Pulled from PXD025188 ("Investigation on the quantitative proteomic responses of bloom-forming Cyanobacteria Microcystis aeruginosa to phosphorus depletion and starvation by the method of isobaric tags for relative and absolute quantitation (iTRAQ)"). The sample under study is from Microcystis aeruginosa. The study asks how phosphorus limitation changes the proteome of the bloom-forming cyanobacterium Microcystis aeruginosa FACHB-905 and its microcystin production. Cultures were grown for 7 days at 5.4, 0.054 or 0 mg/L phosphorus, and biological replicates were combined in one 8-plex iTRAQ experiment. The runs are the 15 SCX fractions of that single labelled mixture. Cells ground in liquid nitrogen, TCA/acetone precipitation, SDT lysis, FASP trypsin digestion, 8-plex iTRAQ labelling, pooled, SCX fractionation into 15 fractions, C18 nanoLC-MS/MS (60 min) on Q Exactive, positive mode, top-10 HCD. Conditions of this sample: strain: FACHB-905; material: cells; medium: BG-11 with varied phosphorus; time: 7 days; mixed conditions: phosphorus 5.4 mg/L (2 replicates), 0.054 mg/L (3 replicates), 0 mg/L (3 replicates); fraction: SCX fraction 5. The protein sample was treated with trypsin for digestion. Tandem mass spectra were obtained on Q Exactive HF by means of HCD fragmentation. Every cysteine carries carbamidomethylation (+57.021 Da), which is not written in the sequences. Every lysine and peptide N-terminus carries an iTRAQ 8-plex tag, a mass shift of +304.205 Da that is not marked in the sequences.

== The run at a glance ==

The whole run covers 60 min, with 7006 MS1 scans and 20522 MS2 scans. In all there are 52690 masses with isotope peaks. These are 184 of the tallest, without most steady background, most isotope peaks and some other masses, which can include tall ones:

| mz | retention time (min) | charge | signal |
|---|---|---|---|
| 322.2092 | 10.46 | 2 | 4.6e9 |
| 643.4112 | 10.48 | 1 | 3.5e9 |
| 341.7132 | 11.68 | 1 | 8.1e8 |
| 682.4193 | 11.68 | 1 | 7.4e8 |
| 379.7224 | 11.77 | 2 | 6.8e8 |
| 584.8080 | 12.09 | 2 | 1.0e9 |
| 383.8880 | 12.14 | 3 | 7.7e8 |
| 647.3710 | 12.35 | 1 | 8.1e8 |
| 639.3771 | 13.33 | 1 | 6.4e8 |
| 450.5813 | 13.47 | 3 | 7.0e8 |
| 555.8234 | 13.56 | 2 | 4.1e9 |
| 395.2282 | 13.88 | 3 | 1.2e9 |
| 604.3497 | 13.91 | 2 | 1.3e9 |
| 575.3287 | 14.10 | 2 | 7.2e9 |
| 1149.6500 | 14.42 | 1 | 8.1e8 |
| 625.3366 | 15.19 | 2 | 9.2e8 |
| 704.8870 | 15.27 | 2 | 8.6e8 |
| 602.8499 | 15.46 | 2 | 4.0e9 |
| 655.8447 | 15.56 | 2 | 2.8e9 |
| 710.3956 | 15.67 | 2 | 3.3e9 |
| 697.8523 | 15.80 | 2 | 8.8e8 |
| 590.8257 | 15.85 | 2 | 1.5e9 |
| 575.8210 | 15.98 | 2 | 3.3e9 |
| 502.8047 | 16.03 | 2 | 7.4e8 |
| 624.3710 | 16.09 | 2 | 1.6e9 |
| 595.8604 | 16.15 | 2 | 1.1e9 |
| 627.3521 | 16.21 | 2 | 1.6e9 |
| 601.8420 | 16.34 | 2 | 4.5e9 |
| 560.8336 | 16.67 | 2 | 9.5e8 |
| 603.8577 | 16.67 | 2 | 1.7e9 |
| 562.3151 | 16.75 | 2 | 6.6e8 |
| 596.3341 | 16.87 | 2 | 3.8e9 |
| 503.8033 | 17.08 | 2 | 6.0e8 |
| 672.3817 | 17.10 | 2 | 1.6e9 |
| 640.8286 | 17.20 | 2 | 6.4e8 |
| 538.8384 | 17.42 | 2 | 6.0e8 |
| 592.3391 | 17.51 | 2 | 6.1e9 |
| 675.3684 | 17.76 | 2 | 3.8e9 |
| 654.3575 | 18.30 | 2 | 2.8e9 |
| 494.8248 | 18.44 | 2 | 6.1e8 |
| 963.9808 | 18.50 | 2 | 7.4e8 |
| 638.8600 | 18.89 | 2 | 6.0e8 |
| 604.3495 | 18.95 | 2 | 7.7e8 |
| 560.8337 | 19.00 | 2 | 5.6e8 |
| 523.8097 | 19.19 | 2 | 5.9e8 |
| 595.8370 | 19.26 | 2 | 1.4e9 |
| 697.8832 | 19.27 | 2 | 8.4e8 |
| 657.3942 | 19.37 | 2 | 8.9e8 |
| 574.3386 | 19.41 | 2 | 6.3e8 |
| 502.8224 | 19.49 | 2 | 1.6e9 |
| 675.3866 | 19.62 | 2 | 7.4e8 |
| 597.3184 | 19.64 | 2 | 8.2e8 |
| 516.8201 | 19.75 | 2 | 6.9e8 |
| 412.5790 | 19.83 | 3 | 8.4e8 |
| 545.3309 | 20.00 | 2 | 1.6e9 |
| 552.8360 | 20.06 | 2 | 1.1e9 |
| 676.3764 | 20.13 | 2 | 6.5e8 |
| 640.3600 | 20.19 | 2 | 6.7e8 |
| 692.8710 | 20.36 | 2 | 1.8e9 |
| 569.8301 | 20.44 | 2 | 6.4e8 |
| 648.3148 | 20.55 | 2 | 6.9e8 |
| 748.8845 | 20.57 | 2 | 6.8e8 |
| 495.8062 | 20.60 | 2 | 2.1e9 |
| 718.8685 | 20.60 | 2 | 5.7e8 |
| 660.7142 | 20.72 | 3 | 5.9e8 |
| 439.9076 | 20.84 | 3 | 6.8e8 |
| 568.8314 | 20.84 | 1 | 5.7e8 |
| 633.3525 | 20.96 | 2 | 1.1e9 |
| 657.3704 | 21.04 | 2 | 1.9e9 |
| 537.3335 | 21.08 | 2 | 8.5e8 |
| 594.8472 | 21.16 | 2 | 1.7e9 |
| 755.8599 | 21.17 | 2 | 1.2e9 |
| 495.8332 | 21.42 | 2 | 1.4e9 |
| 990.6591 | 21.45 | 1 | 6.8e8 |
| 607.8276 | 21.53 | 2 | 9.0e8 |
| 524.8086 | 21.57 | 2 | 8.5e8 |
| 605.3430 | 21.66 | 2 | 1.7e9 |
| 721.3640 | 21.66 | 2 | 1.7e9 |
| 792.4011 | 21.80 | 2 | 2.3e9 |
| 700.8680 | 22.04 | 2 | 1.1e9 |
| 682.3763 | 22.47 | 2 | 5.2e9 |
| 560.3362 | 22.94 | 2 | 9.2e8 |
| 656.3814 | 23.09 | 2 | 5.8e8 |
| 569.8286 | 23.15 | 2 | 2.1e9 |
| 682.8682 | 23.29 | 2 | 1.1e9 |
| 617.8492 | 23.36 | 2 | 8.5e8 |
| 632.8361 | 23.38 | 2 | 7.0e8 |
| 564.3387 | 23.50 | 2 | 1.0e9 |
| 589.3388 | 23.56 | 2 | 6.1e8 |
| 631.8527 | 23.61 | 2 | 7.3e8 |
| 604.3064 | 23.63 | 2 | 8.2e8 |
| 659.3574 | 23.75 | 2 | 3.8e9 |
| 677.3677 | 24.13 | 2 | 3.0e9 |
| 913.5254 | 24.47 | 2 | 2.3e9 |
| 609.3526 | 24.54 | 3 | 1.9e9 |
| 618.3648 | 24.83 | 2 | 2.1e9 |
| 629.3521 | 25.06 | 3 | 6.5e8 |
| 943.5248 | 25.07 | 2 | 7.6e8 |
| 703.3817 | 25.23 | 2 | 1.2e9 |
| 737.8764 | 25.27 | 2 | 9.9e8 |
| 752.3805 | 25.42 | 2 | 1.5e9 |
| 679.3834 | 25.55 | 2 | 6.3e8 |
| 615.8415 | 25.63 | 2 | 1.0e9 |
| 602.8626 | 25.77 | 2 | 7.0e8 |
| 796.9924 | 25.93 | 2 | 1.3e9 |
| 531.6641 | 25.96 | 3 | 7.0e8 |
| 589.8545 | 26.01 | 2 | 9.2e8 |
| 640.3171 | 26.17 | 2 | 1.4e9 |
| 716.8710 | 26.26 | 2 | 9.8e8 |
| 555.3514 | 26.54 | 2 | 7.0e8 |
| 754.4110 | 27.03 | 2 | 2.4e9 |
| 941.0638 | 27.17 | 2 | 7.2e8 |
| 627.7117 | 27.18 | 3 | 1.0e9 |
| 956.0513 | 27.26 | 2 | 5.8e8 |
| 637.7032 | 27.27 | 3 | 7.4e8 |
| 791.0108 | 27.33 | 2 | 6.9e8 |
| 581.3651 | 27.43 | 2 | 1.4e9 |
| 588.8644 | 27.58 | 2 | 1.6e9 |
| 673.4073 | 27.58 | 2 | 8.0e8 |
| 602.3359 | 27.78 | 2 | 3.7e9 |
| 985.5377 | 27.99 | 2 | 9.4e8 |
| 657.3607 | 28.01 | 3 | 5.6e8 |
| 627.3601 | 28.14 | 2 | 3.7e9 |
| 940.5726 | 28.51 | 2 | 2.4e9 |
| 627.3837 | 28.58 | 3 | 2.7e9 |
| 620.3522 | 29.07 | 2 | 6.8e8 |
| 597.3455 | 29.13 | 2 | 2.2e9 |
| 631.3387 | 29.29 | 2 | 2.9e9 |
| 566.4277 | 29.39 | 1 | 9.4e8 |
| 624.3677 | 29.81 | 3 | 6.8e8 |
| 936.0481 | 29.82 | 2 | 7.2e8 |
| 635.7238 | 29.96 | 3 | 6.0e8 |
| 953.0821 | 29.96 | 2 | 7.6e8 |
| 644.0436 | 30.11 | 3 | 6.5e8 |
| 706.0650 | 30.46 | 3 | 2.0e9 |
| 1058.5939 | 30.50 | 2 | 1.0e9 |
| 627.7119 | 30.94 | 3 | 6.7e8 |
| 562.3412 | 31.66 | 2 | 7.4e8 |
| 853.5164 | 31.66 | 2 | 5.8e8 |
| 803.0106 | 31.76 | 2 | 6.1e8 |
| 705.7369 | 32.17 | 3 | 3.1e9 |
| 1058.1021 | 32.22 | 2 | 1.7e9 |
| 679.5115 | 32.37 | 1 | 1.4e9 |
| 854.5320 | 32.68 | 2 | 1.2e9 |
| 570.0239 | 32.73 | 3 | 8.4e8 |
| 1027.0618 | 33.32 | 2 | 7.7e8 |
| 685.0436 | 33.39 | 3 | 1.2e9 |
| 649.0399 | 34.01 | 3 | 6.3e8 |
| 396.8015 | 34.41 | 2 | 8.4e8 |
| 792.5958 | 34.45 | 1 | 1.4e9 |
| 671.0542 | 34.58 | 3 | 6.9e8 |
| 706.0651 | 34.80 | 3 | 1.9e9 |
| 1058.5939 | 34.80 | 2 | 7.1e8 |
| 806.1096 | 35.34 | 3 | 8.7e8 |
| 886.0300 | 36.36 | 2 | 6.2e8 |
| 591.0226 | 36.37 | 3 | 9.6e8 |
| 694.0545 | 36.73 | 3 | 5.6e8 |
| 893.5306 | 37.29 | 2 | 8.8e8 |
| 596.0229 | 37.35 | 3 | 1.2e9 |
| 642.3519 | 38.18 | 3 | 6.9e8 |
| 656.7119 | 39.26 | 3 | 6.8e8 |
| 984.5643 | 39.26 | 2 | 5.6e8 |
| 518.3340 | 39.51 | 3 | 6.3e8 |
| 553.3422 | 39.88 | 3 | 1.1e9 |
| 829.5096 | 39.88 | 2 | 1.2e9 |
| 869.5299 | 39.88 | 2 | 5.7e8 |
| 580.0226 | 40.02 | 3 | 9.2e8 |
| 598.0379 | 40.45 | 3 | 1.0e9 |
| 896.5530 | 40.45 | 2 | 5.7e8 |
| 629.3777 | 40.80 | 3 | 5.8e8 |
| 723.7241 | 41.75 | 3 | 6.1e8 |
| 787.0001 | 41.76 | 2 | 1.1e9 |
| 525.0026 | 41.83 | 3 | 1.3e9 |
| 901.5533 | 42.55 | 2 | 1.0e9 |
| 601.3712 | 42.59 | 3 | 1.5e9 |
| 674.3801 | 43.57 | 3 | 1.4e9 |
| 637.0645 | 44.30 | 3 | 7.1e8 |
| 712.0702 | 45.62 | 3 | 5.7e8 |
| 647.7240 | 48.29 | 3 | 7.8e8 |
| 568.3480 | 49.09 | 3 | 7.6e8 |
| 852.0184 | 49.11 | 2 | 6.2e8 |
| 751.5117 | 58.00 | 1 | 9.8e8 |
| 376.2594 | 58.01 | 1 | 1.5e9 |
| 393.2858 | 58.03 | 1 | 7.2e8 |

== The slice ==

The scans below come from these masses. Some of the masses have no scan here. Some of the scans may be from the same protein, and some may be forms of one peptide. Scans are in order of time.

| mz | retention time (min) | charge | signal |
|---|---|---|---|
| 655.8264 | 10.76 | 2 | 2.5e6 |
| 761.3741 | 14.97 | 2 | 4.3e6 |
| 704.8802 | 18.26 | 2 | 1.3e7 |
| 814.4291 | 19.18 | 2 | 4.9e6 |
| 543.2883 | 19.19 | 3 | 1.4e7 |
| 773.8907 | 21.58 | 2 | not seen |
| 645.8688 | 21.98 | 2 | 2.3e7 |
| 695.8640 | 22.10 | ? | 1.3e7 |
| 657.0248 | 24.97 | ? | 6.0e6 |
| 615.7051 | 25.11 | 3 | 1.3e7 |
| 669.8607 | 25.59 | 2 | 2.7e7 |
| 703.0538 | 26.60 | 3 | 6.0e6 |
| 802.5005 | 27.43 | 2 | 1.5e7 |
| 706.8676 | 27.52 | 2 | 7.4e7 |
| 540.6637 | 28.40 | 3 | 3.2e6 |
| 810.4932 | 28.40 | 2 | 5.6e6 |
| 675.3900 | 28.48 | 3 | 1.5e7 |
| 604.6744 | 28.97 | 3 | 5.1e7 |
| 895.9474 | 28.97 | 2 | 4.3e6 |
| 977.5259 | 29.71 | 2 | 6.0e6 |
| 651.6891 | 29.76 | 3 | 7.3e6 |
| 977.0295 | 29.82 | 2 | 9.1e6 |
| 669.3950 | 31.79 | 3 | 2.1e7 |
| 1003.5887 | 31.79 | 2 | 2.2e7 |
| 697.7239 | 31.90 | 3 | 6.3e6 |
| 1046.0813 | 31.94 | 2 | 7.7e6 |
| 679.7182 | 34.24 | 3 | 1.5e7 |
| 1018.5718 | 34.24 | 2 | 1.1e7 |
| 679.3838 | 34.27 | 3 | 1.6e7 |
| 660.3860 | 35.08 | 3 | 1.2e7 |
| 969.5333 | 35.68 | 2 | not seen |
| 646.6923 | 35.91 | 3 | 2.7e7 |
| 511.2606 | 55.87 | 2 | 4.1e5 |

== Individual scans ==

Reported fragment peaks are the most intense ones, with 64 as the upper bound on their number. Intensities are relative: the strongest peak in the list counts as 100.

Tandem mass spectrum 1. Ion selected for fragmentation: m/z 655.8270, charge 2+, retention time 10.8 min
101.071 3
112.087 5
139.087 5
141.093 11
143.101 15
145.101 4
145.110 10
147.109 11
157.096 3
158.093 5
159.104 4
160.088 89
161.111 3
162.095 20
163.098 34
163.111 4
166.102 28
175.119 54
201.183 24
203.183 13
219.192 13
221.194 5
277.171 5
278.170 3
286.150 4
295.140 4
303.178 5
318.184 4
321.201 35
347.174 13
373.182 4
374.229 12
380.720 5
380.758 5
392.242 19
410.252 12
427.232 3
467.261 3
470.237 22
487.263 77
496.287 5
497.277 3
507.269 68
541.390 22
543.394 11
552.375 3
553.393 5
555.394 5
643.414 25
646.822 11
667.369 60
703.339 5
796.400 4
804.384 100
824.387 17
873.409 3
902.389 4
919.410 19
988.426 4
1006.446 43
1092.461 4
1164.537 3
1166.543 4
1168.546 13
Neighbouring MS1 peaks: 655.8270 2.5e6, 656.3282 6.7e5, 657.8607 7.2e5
What it could be:
1) SN(+0.98)TSEPSQR 0.99
Assignments:
* 101.071 = Imm-Q
* 112.087 = Imm-R-NH3
* 158.093 = y1-NH3
* 175.119 = y1
* 286.150 = y2-NH3
* 303.178 = y2
* 373.182 = y3-NH3
* 392.242 = b1
* 470.237 = y4-NH3
* 487.263 = y4
* 507.269 = b2
* 646.822 = precursor-H2O^2
* 703.339 = y6
* 796.400 = a5
* 804.384 = y7
* 824.387 = b5
* 902.389 = y8-NH3
* 919.410 = y8

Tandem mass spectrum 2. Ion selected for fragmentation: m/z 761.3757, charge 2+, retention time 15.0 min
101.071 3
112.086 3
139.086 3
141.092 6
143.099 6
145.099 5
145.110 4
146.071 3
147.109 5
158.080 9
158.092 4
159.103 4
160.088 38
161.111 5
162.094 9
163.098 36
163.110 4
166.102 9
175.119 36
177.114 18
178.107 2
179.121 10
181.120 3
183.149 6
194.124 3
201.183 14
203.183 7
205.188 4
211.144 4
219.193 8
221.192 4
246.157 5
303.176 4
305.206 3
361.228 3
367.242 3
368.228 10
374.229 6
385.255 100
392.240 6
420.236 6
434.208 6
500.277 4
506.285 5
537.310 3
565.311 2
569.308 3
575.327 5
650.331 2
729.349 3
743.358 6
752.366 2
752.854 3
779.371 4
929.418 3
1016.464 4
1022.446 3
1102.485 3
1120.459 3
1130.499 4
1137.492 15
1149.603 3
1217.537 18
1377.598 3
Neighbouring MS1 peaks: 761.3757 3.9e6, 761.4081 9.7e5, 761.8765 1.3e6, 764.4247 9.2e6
What it could be:
1) SNSGEGGEDPIR 0.99
Assignments:
* 112.086 = Imm-R-NH3
* 158.092 = y1-NH3
* 175.119 = y1
* 183.149 = int PI-CO
* 211.144 = int PI
* 367.242 = y3-H2O
* 368.228 = y3-NH3
* 385.255 = y3
* 392.240 = b1
* 500.277 = y4
* 506.285 = b2
* 565.311 = a3
* 650.331 = b4
* 743.358 = y7
* 752.366 = precursor-H2O^2
* 752.854 = precursor-NH3^2
* 779.371 = b5
* 929.418 = y9
* 1016.464 = y10
* 1022.446 = b8
* 1120.459 = b9-NH3
* 1130.499 = y11
* 1137.492 = b9
* 1217.537 = b10-NH3

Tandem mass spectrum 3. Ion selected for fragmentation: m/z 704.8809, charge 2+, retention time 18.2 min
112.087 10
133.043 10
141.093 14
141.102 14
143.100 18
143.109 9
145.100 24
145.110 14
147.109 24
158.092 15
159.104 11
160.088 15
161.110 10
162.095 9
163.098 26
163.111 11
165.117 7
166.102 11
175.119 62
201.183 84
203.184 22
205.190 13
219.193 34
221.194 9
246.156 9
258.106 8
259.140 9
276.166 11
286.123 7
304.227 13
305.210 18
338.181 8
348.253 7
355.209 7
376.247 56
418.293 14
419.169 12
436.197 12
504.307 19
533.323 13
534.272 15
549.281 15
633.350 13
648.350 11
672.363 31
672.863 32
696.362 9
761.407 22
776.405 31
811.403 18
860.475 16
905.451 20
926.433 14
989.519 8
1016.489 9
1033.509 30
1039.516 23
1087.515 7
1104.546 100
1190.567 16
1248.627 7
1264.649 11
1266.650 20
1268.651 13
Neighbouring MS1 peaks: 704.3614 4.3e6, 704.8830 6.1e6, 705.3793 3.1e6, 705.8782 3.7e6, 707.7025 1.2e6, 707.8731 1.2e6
What it could be:
1) AQEQVLCTR 0.99
Assignments:
* 112.087 = Imm-R-NH3
* 133.043 = Imm-C(cam)
* 158.092 = y1-NH3
* 175.119 = y1
* 259.140 = y2-NH3
* 276.166 = y2
* 305.210 = cleaved tag
* 348.253 = a1
* 376.247 = b1
* 419.169 = y3-NH3
* 436.197 = y3
* 504.307 = b2
* 549.281 = y4
* 633.350 = b3
* 648.350 = y5
* 696.362 = precursor-NH3^2
* 761.407 = b4
* 776.405 = y6
* 860.475 = b5
* 905.451 = y7
* 1016.489 = y8-NH3
* 1033.509 = y8

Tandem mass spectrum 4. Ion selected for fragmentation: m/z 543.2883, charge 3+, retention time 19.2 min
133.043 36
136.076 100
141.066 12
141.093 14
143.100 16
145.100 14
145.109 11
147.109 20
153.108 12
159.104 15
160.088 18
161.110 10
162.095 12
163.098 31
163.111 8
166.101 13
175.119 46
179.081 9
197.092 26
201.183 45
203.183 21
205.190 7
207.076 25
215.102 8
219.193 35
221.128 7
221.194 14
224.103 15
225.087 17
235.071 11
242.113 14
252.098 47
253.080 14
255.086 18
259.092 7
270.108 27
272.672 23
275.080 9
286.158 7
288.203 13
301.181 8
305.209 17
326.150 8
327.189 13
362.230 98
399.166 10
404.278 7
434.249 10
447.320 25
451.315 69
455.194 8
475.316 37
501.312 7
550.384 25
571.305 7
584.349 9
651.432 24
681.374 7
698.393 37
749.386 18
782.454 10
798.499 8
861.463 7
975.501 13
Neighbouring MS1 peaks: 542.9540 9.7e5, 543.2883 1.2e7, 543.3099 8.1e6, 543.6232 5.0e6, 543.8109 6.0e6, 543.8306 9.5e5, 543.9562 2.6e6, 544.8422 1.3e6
What it could be:
1) GLCGGYNTNVIR 0.99
Assignments:
* 133.043 = Imm-C(cam)
* 136.076 = Imm-Y
* 175.119 = y1
* 275.080 = int CGG
* 288.203 = y2
* 305.209 = cleaved tag
* 362.230 = b1
* 447.320 = a2
* 475.316 = b2
* 501.312 = y4
* 584.349 = y5-H2O
* 698.393 = y6-H2O
* 749.386 = b5
* 861.463 = y7-H2O
* 975.501 = y9-H2O

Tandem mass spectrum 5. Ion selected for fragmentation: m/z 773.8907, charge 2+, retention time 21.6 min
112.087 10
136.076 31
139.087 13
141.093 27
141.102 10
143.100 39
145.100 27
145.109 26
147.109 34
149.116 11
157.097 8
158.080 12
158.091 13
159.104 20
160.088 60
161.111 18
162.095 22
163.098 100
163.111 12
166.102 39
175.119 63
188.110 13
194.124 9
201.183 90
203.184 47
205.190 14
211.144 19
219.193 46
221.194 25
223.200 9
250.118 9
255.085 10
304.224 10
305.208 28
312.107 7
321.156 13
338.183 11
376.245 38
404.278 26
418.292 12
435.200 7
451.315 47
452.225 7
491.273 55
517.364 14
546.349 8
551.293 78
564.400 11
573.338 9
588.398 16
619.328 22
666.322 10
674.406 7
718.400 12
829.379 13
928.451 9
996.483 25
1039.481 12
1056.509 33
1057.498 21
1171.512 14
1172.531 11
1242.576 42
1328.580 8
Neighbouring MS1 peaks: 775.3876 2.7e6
What it could be:
1) ADQVYDVNYR 0.99
Assignments:
* 112.087 = Imm-R-NH3
* 136.076 = Imm-Y
* 158.091 = y1-NH3
* 175.119 = y1
* 321.156 = y2-NH3
* 338.183 = y2
* 376.245 = b1
* 435.200 = y3-NH3
* 452.225 = y3
* 491.273 = b2
* 551.293 = y4
* 619.328 = b3
* 666.322 = y5
* 718.400 = b4
* 829.379 = y6
* 928.451 = y7
* 996.483 = b6
* 1039.481 = y8-NH3
* 1056.509 = y8

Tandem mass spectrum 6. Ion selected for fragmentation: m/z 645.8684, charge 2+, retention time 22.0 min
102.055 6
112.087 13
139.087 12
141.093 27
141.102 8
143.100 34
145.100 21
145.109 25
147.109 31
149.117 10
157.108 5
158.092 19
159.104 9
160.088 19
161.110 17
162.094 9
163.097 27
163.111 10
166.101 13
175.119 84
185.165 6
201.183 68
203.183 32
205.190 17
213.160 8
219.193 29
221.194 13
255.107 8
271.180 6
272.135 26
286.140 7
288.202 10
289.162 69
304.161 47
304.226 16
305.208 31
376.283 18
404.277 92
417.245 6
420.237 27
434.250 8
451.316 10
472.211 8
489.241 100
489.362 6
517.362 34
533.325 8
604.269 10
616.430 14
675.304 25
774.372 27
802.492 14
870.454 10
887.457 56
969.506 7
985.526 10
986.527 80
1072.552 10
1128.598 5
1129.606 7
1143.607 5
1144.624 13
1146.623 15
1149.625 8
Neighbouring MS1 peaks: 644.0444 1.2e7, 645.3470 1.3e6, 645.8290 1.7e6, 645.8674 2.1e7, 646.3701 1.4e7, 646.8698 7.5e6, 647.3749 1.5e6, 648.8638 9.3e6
What it could be:
1) VLVADAENR 0.99
Assignments:
* 102.055 = Imm-E
* 112.087 = Imm-R-NH3
* 157.108 = y1-H2O
* 158.092 = y1-NH3
* 175.119 = y1
* 185.165 = int LV-CO
* 213.160 = int LV
* 272.135 = y2-NH3
* 286.140 = int VAD
* 289.162 = y2
* 376.283 = a1
* 404.277 = b1
* 472.211 = y4-NH3
* 489.241 = y4
* 517.362 = b2
* 604.269 = y5
* 616.430 = b3
* 675.304 = y6
* 774.372 = y7
* 802.492 = b5
* 887.457 = y8

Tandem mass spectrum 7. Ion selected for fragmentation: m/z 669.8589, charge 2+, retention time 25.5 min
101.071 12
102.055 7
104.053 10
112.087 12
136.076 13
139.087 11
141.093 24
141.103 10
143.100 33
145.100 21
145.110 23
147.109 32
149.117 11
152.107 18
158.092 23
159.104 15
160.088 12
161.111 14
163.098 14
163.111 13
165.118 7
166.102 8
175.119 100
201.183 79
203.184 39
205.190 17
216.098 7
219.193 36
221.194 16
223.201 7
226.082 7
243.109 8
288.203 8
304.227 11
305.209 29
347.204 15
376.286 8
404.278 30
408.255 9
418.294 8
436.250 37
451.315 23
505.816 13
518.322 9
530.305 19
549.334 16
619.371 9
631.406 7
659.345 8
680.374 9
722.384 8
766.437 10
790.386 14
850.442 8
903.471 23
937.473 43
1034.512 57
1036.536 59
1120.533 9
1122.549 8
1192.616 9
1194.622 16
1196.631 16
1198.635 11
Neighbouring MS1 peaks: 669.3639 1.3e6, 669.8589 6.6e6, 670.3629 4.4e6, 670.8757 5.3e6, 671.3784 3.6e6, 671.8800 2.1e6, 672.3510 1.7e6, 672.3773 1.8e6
What it could be:
1) MLMENQLR 0.99
Assignments:
* 101.071 = Imm-Q
* 102.055 = Imm-E
* 104.053 = Imm-M
* 112.087 = Imm-R-NH3
* 158.092 = y1-NH3
* 175.119 = y1
* 288.203 = y2
* 305.209 = cleaved tag
* 408.255 = a1
* 436.250 = b1
* 530.305 = y4
* 549.334 = b2
* 659.345 = y5
* 680.374 = b3
* 790.386 = y6
* 903.471 = y7

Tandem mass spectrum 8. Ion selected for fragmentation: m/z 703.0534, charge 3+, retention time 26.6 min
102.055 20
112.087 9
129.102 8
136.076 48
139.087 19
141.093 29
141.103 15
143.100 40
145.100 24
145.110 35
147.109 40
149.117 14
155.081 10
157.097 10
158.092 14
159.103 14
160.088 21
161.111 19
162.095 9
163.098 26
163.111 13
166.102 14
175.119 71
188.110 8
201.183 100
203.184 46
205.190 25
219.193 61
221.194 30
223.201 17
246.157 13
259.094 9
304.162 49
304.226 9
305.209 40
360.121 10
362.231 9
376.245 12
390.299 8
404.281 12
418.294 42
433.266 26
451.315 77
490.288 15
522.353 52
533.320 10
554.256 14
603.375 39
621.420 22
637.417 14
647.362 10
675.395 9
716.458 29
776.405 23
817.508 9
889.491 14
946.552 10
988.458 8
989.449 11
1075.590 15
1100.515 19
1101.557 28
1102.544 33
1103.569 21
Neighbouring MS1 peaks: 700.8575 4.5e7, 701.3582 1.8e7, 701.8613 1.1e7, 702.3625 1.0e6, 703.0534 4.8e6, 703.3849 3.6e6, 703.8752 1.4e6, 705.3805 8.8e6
What it could be:
1) QGIITEEM(+15.99)TYVAK 0.99
Assignments:
* 102.055 = Imm-E
* 136.076 = Imm-Y
* 305.209 = cleaved tag
* 433.266 = b1
* 451.315 = y1
* 490.288 = b2
* 522.353 = y2
* 603.375 = b3
* 621.420 = y3
* 716.458 = b4
* 817.508 = b5
* 946.552 = b6
* 1075.590 = b7

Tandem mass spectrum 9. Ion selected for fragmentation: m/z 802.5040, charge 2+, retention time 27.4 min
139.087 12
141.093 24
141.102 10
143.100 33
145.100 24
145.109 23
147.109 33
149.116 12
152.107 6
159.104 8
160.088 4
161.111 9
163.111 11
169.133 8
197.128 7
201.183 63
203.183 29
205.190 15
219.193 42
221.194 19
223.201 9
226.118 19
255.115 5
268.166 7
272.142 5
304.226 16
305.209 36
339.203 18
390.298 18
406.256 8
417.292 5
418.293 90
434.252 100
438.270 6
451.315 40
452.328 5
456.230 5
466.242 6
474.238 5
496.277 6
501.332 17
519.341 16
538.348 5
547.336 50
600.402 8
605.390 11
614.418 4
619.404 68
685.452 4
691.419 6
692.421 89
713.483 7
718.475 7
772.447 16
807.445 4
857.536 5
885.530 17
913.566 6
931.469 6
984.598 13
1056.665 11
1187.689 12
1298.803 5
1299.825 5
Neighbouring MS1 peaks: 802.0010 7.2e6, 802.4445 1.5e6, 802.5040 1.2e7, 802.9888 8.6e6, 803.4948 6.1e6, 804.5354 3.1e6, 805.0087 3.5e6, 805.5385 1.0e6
What it could be:
1) ELPQLVPAK via the M+1 peak 0.99
Assignments:
* 268.166 = int VPA
* 305.209 = cleaved tag
* 339.203 = int LPQ
* 406.256 = a1
* 434.252 = b1
* 438.270 = int PQLV
* 451.315 = y1
* 519.341 = a2
* 547.336 = b2
* 619.404 = y3
* 718.475 = y4
* 772.447 = b4
* 857.536 = a5
* 885.530 = b5
* 984.598 = b6
* 1056.665 = y7

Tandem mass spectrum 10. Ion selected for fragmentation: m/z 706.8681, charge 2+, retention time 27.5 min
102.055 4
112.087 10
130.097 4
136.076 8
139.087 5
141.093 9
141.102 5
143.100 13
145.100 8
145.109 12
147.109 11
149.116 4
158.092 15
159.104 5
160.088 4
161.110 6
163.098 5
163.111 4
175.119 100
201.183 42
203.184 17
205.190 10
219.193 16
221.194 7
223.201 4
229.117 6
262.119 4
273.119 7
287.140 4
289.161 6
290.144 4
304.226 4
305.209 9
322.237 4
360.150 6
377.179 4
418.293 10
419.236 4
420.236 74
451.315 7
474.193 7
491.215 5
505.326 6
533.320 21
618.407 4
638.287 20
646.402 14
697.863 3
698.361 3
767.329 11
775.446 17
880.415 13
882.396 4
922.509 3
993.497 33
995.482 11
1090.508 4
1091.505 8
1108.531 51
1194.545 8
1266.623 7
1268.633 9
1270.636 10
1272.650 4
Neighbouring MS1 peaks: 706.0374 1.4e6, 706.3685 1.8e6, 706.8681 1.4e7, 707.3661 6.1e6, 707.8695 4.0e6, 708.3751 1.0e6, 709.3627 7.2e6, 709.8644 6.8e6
What it could be:
1) DLLEFNSDR 0.99
Assignments:
* 102.055 = Imm-E
* 112.087 = Imm-R-NH3
* 158.092 = y1-NH3
* 175.119 = y1
* 262.119 = int FN
* 273.119 = y2-NH3
* 290.144 = y2
* 305.209 = cleaved tag
* 360.150 = y3-NH3
* 377.179 = y3
* 420.236 = b1
* 474.193 = y4-NH3
* 491.215 = y4
* 505.326 = a2
* 533.320 = b2
* 618.407 = a3
* 638.287 = y5
* 646.402 = b3
* 697.863 = precursor-H2O^2
* 698.361 = precursor-NH3^2
* 767.329 = y6
* 775.446 = b4
* 880.415 = y7
* 922.509 = b5
* 993.497 = y8

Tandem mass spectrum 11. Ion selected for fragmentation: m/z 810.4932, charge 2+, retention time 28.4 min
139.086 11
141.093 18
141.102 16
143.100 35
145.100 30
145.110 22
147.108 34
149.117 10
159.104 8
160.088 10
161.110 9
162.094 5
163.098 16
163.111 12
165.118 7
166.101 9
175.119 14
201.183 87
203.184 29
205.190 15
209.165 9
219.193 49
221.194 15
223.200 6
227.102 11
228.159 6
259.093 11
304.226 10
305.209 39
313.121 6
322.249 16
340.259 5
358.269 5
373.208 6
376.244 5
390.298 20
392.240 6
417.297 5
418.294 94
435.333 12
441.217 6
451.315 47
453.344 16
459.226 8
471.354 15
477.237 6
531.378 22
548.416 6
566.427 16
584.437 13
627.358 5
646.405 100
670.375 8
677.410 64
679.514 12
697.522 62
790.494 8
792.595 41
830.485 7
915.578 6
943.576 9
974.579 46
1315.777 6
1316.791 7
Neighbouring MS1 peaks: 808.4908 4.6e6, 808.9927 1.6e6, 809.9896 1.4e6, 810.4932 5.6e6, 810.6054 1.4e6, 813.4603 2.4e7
What it could be:
1) ILDPSLPEK 0.99
Assignments:
* 305.209 = cleaved tag
* 390.298 = a1
* 418.294 = b1
* 451.315 = y1
* 531.378 = b2
* 646.405 = b3
* 677.410 = y3
* 790.494 = y4
* 830.485 = b5
* 915.578 = a6
* 943.576 = b6
* 974.579 = y6

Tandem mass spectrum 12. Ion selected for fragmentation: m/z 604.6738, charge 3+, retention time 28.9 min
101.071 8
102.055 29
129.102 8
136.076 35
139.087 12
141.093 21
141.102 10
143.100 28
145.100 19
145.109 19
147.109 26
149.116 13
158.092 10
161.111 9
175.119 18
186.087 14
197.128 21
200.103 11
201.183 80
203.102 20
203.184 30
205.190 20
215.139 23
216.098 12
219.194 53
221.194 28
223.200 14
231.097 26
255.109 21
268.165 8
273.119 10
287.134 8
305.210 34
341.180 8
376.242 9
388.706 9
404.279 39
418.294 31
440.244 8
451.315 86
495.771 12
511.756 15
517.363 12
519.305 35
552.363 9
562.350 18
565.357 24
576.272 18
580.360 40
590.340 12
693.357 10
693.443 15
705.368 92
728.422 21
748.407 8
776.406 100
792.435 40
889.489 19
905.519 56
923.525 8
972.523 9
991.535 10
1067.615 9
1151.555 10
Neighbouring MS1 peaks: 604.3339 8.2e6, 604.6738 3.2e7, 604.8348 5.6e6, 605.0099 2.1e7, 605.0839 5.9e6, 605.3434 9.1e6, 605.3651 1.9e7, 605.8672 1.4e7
What it could be:
1) VDADAITELEK 0.90
Assignments:
* 102.055 = Imm-E
* 305.210 = cleaved tag
* 404.279 = b1
* 451.315 = y1
* 519.305 = b2
* 562.350 = a3
* 580.360 = y2
* 590.340 = b3
* 693.443 = y3
* 705.368 = b4
* 748.407 = a5
* 776.406 = b5
* 889.489 = b6
* 905.519 = y5-H2O
* 923.525 = y5
* 972.523 = b7-H2O

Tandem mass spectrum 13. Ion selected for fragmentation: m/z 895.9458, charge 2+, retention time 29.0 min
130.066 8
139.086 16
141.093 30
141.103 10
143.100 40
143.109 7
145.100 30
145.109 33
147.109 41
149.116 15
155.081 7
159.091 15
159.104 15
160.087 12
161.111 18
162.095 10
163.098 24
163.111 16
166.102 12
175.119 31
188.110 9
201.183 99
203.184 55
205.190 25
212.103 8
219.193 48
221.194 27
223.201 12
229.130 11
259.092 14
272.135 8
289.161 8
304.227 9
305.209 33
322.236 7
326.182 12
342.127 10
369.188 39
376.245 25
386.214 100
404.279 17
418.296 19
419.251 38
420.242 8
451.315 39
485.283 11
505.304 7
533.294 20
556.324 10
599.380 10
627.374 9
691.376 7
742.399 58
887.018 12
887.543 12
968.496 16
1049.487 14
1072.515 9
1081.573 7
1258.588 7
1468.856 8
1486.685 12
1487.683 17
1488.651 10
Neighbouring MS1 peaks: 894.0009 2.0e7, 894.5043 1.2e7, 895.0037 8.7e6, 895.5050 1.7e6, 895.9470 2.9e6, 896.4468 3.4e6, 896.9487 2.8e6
What it could be:
1) NNWNTDWAVPGGR 0.99
Assignments:
* 159.091 = Imm-W
* 175.119 = y1
* 212.103 = int PGG
* 272.135 = y3-NH3
* 289.161 = y3
* 369.188 = y4-NH3
* 386.214 = y4
* 419.251 = b1
* 485.283 = y5
* 505.304 = a2
* 533.294 = b2
* 556.324 = y6
* 691.376 = a3
* 742.399 = y7
* 1049.487 = b6
* 1072.515 = y10
* 1258.588 = y11

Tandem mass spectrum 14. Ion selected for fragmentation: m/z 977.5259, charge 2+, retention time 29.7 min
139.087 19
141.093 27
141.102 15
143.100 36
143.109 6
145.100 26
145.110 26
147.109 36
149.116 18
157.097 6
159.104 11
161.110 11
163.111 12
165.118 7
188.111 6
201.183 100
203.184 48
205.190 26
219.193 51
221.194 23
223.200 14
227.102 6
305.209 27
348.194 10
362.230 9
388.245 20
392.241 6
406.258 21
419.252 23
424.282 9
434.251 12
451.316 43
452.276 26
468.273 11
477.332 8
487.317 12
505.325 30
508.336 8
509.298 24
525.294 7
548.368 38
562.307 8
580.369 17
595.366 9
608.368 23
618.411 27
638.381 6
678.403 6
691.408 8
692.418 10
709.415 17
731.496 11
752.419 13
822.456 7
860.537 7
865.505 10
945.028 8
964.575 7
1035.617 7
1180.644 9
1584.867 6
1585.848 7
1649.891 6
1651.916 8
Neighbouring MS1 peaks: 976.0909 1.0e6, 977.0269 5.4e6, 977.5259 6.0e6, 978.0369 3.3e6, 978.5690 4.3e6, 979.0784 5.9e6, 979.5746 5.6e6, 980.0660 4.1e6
What it could be:
1) FGVTPEYLM(+15.99)SGK via the M+1 peak 0.99
Assignments:
* 305.209 = cleaved tag
* 424.282 = a1
* 451.316 = y1
* 452.276 = b1
* 508.336 = y2
* 509.298 = b2
* 580.369 = a3
* 595.366 = y3
* 608.368 = b3
* 678.403 = y4-CH4SO
* 691.408 = b4-H2O
* 692.418 = b4-H2O isotope
* 709.415 = b4
* 945.028 = precursor-CH4SO^2
* 1180.644 = y8-CH4SO

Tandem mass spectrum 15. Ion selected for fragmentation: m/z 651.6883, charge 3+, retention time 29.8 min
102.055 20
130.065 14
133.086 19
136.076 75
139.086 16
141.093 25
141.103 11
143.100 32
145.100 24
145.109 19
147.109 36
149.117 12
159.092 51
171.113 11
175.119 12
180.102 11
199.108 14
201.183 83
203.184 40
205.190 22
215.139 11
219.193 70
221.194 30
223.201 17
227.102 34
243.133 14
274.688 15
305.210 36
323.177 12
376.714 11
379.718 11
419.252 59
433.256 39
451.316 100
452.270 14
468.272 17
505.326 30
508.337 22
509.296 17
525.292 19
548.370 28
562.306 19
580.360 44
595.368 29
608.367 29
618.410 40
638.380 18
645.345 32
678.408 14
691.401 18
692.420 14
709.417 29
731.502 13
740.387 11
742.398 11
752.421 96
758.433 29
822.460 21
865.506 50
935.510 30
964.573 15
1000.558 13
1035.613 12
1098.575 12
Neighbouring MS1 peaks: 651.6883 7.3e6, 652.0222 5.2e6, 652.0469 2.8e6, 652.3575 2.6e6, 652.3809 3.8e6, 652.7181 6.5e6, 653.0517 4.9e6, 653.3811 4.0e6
What it could be:
1) FGVTPEYLM(+15.99)SGK 0.99
Assignments:
* 102.055 = Imm-E
* 136.076 = Imm-Y
* 305.210 = cleaved tag
* 451.316 = y1
* 508.337 = y2
* 509.296 = b2
* 595.368 = y3
* 608.367 = b3
* 678.408 = y4-CH4SO
* 691.401 = b4-H2O
* 709.417 = b4
* 742.398 = y4
* 935.510 = b6
* 1098.575 = b7

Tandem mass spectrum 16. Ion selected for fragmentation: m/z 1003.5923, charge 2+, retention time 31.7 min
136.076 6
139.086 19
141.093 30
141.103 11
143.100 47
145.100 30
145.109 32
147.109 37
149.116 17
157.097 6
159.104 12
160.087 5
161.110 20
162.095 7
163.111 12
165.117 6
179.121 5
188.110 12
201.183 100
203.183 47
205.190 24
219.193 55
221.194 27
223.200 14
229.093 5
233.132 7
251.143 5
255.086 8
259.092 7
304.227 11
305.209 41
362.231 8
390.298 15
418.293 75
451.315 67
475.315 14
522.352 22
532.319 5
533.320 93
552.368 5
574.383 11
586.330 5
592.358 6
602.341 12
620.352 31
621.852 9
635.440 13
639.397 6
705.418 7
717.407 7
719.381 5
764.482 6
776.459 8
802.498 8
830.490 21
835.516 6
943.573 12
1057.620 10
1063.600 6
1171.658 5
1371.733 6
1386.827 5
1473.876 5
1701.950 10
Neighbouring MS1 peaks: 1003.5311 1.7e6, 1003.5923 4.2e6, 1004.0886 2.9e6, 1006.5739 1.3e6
What it could be:
1) LDSPLLNNAELAK 0.99
Assignments:
* 390.298 = a1
* 418.293 = b1
* 451.315 = y1
* 522.352 = y2
* 533.320 = b2
* 592.358 = a3
* 602.341 = b3-H2O
* 620.352 = b3
* 635.440 = y3
* 717.407 = b4
* 764.482 = y4
* 802.498 = a5
* 830.490 = b5
* 835.516 = y5
* 943.573 = b6
* 1057.620 = b7
* 1063.600 = y7
* 1171.658 = b8
* 1371.733 = b10
* 1386.827 = y10
* 1473.876 = y11

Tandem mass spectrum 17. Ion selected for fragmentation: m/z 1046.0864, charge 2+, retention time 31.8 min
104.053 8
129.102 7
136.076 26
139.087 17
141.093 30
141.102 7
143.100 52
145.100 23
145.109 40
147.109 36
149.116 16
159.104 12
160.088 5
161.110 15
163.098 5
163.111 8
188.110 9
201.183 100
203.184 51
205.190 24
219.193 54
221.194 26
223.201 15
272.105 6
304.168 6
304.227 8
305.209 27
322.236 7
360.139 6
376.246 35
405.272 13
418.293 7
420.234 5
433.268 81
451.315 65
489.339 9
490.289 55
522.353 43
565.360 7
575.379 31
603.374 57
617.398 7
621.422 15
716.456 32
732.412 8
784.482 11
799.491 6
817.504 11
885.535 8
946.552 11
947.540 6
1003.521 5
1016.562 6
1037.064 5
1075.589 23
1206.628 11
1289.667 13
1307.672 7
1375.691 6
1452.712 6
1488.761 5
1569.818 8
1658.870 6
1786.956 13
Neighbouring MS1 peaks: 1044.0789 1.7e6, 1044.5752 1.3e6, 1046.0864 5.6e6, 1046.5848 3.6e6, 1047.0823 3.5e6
Against scan 8, the neutral mass is about 15.98 Da lighter. Shared peaks include that scan's b3, b4, b5, b6, b7, y1, y2 and y3.
What it could be:
1) QGIITEEMTYVAK 0.99
Assignments:
* 104.053 = Imm-M
* 136.076 = Imm-Y
* 305.209 = cleaved tag
* 360.139 = int TEE
* 405.272 = a1
* 433.268 = b1
* 451.315 = y1
* 490.289 = b2
* 522.353 = y2
* 575.379 = a3
* 603.374 = b3
* 621.422 = y3
* 716.456 = b4
* 784.482 = y4
* 799.491 = b5-H2O
* 817.504 = b5
* 885.535 = y5
* 946.552 = b6
* 1016.562 = y6
* 1037.064 = precursor-H2O^2
* 1075.589 = b7
* 1206.628 = b8
* 1289.667 = b9-H2O
* 1307.672 = b9
* 1375.691 = y9
* 1452.712 = b10-H2O
* 1569.818 = b11
* 1658.870 = y12

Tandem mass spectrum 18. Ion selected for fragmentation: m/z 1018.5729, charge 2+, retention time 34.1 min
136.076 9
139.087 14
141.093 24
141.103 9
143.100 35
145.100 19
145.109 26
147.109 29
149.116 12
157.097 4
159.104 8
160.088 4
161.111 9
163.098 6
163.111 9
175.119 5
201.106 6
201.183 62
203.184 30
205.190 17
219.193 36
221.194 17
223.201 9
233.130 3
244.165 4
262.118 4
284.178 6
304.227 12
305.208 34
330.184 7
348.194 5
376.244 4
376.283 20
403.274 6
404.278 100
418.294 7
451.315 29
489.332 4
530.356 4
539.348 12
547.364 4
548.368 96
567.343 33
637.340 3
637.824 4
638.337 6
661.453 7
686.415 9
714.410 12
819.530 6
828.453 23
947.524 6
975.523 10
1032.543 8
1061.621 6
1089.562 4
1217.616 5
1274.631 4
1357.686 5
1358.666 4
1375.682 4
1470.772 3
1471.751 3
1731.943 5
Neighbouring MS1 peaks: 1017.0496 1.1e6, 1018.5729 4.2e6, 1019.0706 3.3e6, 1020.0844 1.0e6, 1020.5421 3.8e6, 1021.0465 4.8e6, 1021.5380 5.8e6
What it could be:
1) VYFNFGGQGTLPK 0.99
Assignments:
* 136.076 = Imm-Y
* 262.118 = int FN
* 376.283 = a1
* 404.278 = b1
* 451.315 = y1
* 530.356 = y2-H2O
* 539.348 = a2
* 548.368 = y2
* 567.343 = b2
* 661.453 = y3
* 686.415 = a3
* 714.410 = b3
* 819.530 = y5
* 828.453 = b4
* 947.524 = a5
* 975.523 = b5
* 1032.543 = b6
* 1061.621 = y8
* 1089.562 = b7
* 1217.616 = b8
* 1274.631 = b9
* 1357.686 = b10-H2O
* 1358.666 = b10-NH3
* 1375.682 = b10
* 1470.772 = b11-H2O
* 1471.751 = b11-NH3

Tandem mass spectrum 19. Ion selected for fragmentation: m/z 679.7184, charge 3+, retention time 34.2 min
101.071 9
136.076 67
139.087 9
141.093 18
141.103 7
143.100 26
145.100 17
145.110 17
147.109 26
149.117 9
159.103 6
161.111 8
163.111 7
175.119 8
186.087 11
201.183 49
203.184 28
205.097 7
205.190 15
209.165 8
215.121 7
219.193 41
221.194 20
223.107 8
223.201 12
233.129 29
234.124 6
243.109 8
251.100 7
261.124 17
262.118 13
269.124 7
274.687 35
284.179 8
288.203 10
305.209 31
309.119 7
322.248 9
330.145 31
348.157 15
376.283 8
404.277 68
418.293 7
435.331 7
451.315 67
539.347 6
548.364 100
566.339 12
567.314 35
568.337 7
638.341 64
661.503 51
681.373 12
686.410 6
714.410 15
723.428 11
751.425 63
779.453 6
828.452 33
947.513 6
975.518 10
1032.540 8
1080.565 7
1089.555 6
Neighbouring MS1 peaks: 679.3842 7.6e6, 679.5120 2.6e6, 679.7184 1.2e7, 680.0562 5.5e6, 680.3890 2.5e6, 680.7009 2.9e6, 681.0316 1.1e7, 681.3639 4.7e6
What it could be:
1) VYFNFGGQGTLPK via the M+1 peak 0.98
Assignments:
* 101.071 = Imm-Q
* 136.076 = Imm-Y
* 243.109 = int GGQ
* 262.118 = int FGG
* 274.687 = y2^2
* 305.209 = cleaved tag
* 376.283 = a1
* 404.277 = b1
* 451.315 = y1
* 539.347 = a2
* 548.364 = y2
* 686.410 = a3
* 714.410 = b3
* 828.452 = b4
* 975.518 = b5
* 1032.540 = b6
* 1089.555 = b7

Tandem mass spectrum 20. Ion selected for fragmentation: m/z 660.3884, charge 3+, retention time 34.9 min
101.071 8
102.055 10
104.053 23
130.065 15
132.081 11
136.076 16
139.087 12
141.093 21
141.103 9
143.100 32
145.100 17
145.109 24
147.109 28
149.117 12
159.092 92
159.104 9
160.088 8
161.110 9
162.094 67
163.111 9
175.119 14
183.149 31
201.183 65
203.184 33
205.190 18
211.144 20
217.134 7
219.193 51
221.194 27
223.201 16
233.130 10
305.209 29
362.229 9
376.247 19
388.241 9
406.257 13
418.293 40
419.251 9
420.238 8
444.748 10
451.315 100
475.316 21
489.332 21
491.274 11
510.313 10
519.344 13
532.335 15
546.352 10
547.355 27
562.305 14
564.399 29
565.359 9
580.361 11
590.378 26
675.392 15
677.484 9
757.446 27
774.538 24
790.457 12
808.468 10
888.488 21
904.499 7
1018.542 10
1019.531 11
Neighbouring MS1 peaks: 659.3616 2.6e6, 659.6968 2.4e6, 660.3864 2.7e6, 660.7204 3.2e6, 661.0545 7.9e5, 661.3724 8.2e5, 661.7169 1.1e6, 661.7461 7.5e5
What it could be:
1) LGPGQMIAVDLEK 0.90
Assignments:
* 101.071 = Imm-Q
* 102.055 = Imm-E
* 104.053 = Imm-M
* 305.209 = cleaved tag
* 418.293 = b1
* 451.315 = y1
* 475.316 = b2
* 580.361 = y2
* 757.446 = b5
* 790.457 = y4-H2O
* 808.468 = y4
* 888.488 = b6
Further peaks fit a co-eluting peptide: TLAAENNWPLLK/3 at m/z 660.06, with b2 519.344, y2 564.399, b3 590.378, y3 677.484, y4 774.538, b6 904.499, b7 1018.542

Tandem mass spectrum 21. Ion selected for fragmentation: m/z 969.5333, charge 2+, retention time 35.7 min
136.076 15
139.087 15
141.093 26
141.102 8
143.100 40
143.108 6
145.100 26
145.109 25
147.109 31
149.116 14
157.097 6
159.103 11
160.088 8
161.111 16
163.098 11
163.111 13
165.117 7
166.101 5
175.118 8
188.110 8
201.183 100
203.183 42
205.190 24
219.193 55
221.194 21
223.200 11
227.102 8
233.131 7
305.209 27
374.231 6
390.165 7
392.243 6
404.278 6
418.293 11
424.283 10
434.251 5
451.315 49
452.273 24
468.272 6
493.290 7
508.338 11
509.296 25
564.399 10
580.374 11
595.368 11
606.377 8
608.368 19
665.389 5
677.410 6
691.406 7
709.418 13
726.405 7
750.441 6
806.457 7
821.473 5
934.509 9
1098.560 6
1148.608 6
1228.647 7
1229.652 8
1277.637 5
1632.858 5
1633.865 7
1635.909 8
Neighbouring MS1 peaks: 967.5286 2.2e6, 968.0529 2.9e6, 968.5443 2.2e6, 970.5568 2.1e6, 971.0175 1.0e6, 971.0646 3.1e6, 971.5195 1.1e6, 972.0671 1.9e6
What it could be:
1) FGVTPEYLMSGK via the M+1 peak 0.99
Assignments:
* 136.076 = Imm-Y
* 305.209 = cleaved tag
* 390.165 = int PEY
* 424.283 = a1
* 451.315 = y1
* 452.273 = b1
* 508.338 = y2
* 509.296 = b2
* 580.374 = a3
* 595.368 = y3
* 608.368 = b3
* 691.406 = b4-H2O
* 709.418 = b4
* 726.405 = y4
* 806.457 = b5
* 821.473 = y5-H2O
* 1098.560 = b7
* 1228.647 = y8
* 1229.652 = y8 isotope

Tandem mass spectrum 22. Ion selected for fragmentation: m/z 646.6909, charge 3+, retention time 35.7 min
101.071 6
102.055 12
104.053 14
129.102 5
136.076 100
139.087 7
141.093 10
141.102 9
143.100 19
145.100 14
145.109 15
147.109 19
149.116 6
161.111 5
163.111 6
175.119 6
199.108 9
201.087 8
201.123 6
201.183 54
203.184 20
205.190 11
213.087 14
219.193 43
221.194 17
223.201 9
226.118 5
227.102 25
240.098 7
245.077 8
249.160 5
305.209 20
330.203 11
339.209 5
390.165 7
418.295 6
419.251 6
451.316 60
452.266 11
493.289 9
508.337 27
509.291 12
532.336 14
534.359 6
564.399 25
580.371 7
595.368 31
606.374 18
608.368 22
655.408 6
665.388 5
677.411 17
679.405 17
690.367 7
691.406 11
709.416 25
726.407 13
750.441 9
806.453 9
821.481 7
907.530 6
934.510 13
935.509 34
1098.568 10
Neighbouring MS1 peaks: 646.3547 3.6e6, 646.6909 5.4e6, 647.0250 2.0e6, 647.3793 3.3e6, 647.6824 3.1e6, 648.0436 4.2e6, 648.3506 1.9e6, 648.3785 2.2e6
What it could be:
1) FGVTPEYLMSGK via the M+1 peak 0.99
Assignments:
* 102.055 = Imm-E
* 104.053 = Imm-M
* 136.076 = Imm-Y
* 305.209 = cleaved tag
* 390.165 = int PEY
* 451.316 = y1
* 508.337 = y2
* 580.371 = a3
* 595.368 = y3
* 608.368 = b3
* 691.406 = b4-H2O
* 709.416 = b4
* 726.407 = y4
* 821.481 = y5-H2O
* 935.509 = b6
* 1098.568 = b7

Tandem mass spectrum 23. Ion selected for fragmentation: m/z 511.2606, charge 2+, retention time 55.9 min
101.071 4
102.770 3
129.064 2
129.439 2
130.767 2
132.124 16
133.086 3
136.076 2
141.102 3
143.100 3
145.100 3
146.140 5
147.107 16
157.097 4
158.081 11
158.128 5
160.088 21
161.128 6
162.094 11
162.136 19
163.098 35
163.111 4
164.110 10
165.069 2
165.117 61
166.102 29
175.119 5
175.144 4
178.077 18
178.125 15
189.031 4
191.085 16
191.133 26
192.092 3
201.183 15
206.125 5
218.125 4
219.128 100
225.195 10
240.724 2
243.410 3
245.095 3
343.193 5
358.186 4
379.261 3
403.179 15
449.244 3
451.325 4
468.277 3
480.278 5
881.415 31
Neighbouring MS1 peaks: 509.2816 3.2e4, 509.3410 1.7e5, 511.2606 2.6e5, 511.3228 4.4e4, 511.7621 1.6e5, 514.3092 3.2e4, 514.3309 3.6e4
What it could be: not identified

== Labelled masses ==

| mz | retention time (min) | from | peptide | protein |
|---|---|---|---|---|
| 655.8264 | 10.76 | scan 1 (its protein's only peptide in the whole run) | SN(+0.98)TSEPSQR | Penicillin-binding protein (B0JQ07) (rests on one peptide) |
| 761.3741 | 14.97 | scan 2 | SNSGEGGEDPIR | glsF |
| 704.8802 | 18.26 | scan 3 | AQEQVLCTR | atpG |
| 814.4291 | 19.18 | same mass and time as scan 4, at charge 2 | GLCGGYNTNVIR | atpG |
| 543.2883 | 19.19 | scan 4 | GLCGGYNTNVIR | atpG |
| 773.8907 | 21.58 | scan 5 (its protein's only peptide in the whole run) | ADQVYDVNYR | LapA family protein (B0JVP0) (rests on one peptide) |
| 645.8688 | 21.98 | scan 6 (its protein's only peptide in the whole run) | VLVADAENR | panD (rests on one peptide) |
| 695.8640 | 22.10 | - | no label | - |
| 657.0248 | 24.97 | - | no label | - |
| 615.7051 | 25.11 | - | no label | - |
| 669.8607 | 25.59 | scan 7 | MLMENQLR | glsF |
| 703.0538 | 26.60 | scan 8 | QGIITEEM(+15.99)TYVAK | thiC |
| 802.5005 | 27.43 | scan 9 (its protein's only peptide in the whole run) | ELPQLVPAK via the M+1 peak | Penicillin-binding protein (B0JQ07) (rests on one peptide) |
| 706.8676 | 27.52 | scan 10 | DLLEFNSDR | glsF |
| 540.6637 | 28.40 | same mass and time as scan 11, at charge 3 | ILDPSLPEK | glsF |
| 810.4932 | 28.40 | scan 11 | ILDPSLPEK | glsF |
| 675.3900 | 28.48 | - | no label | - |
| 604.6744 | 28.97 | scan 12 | VDADAITELEK | thiC |
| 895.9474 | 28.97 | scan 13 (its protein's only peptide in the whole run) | NNWNTDWAVPGGR | Sll0756 protein (B0JJD9) (rests on one peptide) |
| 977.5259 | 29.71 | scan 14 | FGVTPEYLM(+15.99)SGK via the M+1 peak | glsF |
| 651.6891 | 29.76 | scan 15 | FGVTPEYLM(+15.99)SGK | glsF |
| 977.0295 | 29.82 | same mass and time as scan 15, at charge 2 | FGVTPEYLM(+15.99)SGK | glsF |
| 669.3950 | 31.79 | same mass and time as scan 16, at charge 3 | LDSPLLNNAELAK | glsF |
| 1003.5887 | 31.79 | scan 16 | LDSPLLNNAELAK | glsF |
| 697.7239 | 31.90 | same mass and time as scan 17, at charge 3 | QGIITEEMTYVAK | thiC |
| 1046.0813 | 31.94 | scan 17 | QGIITEEMTYVAK | thiC |
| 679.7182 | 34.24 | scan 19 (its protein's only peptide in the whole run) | VYFNFGGQGTLPK via the M+1 peak | L-cysteine/cystine lyase (B0JVQ5) (rests on one peptide) |
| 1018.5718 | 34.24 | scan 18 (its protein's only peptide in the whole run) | VYFNFGGQGTLPK | L-cysteine/cystine lyase (B0JVQ5) (rests on one peptide) |
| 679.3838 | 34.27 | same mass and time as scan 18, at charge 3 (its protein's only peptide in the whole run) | VYFNFGGQGTLPK | L-cysteine/cystine lyase (B0JVQ5) (rests on one peptide) |
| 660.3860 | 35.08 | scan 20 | LGPGQMIAVDLEK | glsF |
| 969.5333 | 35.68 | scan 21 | FGVTPEYLMSGK via the M+1 peak | glsF |
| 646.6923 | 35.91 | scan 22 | FGVTPEYLMSGK via the M+1 peak | glsF |
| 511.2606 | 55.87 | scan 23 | no label | - |

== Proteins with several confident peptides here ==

- Scans 1 and 9: 2 peptides of Penicillin-binding protein (MAE_39090, B0JQ07). These scans cover residues 509-517 and 894-902 of its 966 residues.
- Scans 2, 7, 10, 11, 14, 15, 16, 20, 21 and 22: 7 peptides of glutamate synthase (ferredoxin) (glsF, B0JJU1). These scans cover residues 413-425, 567-579, 864-872, 919-930, 970-981, 1110-1117 and 1451-1459 of its 1534 residues.
- Scans 3 and 4: 2 peptides of ATP synthase gamma chain (atpG, B0JWV2). These scans cover residues 35-43 and 88-99 of its 315 residues.
- Scans 8, 12 and 17: 2 peptides of Phosphomethylpyrimidine synthase (thiC, B0JSK4). These scans cover residues 23-35 and 437-447 of its 460 residues.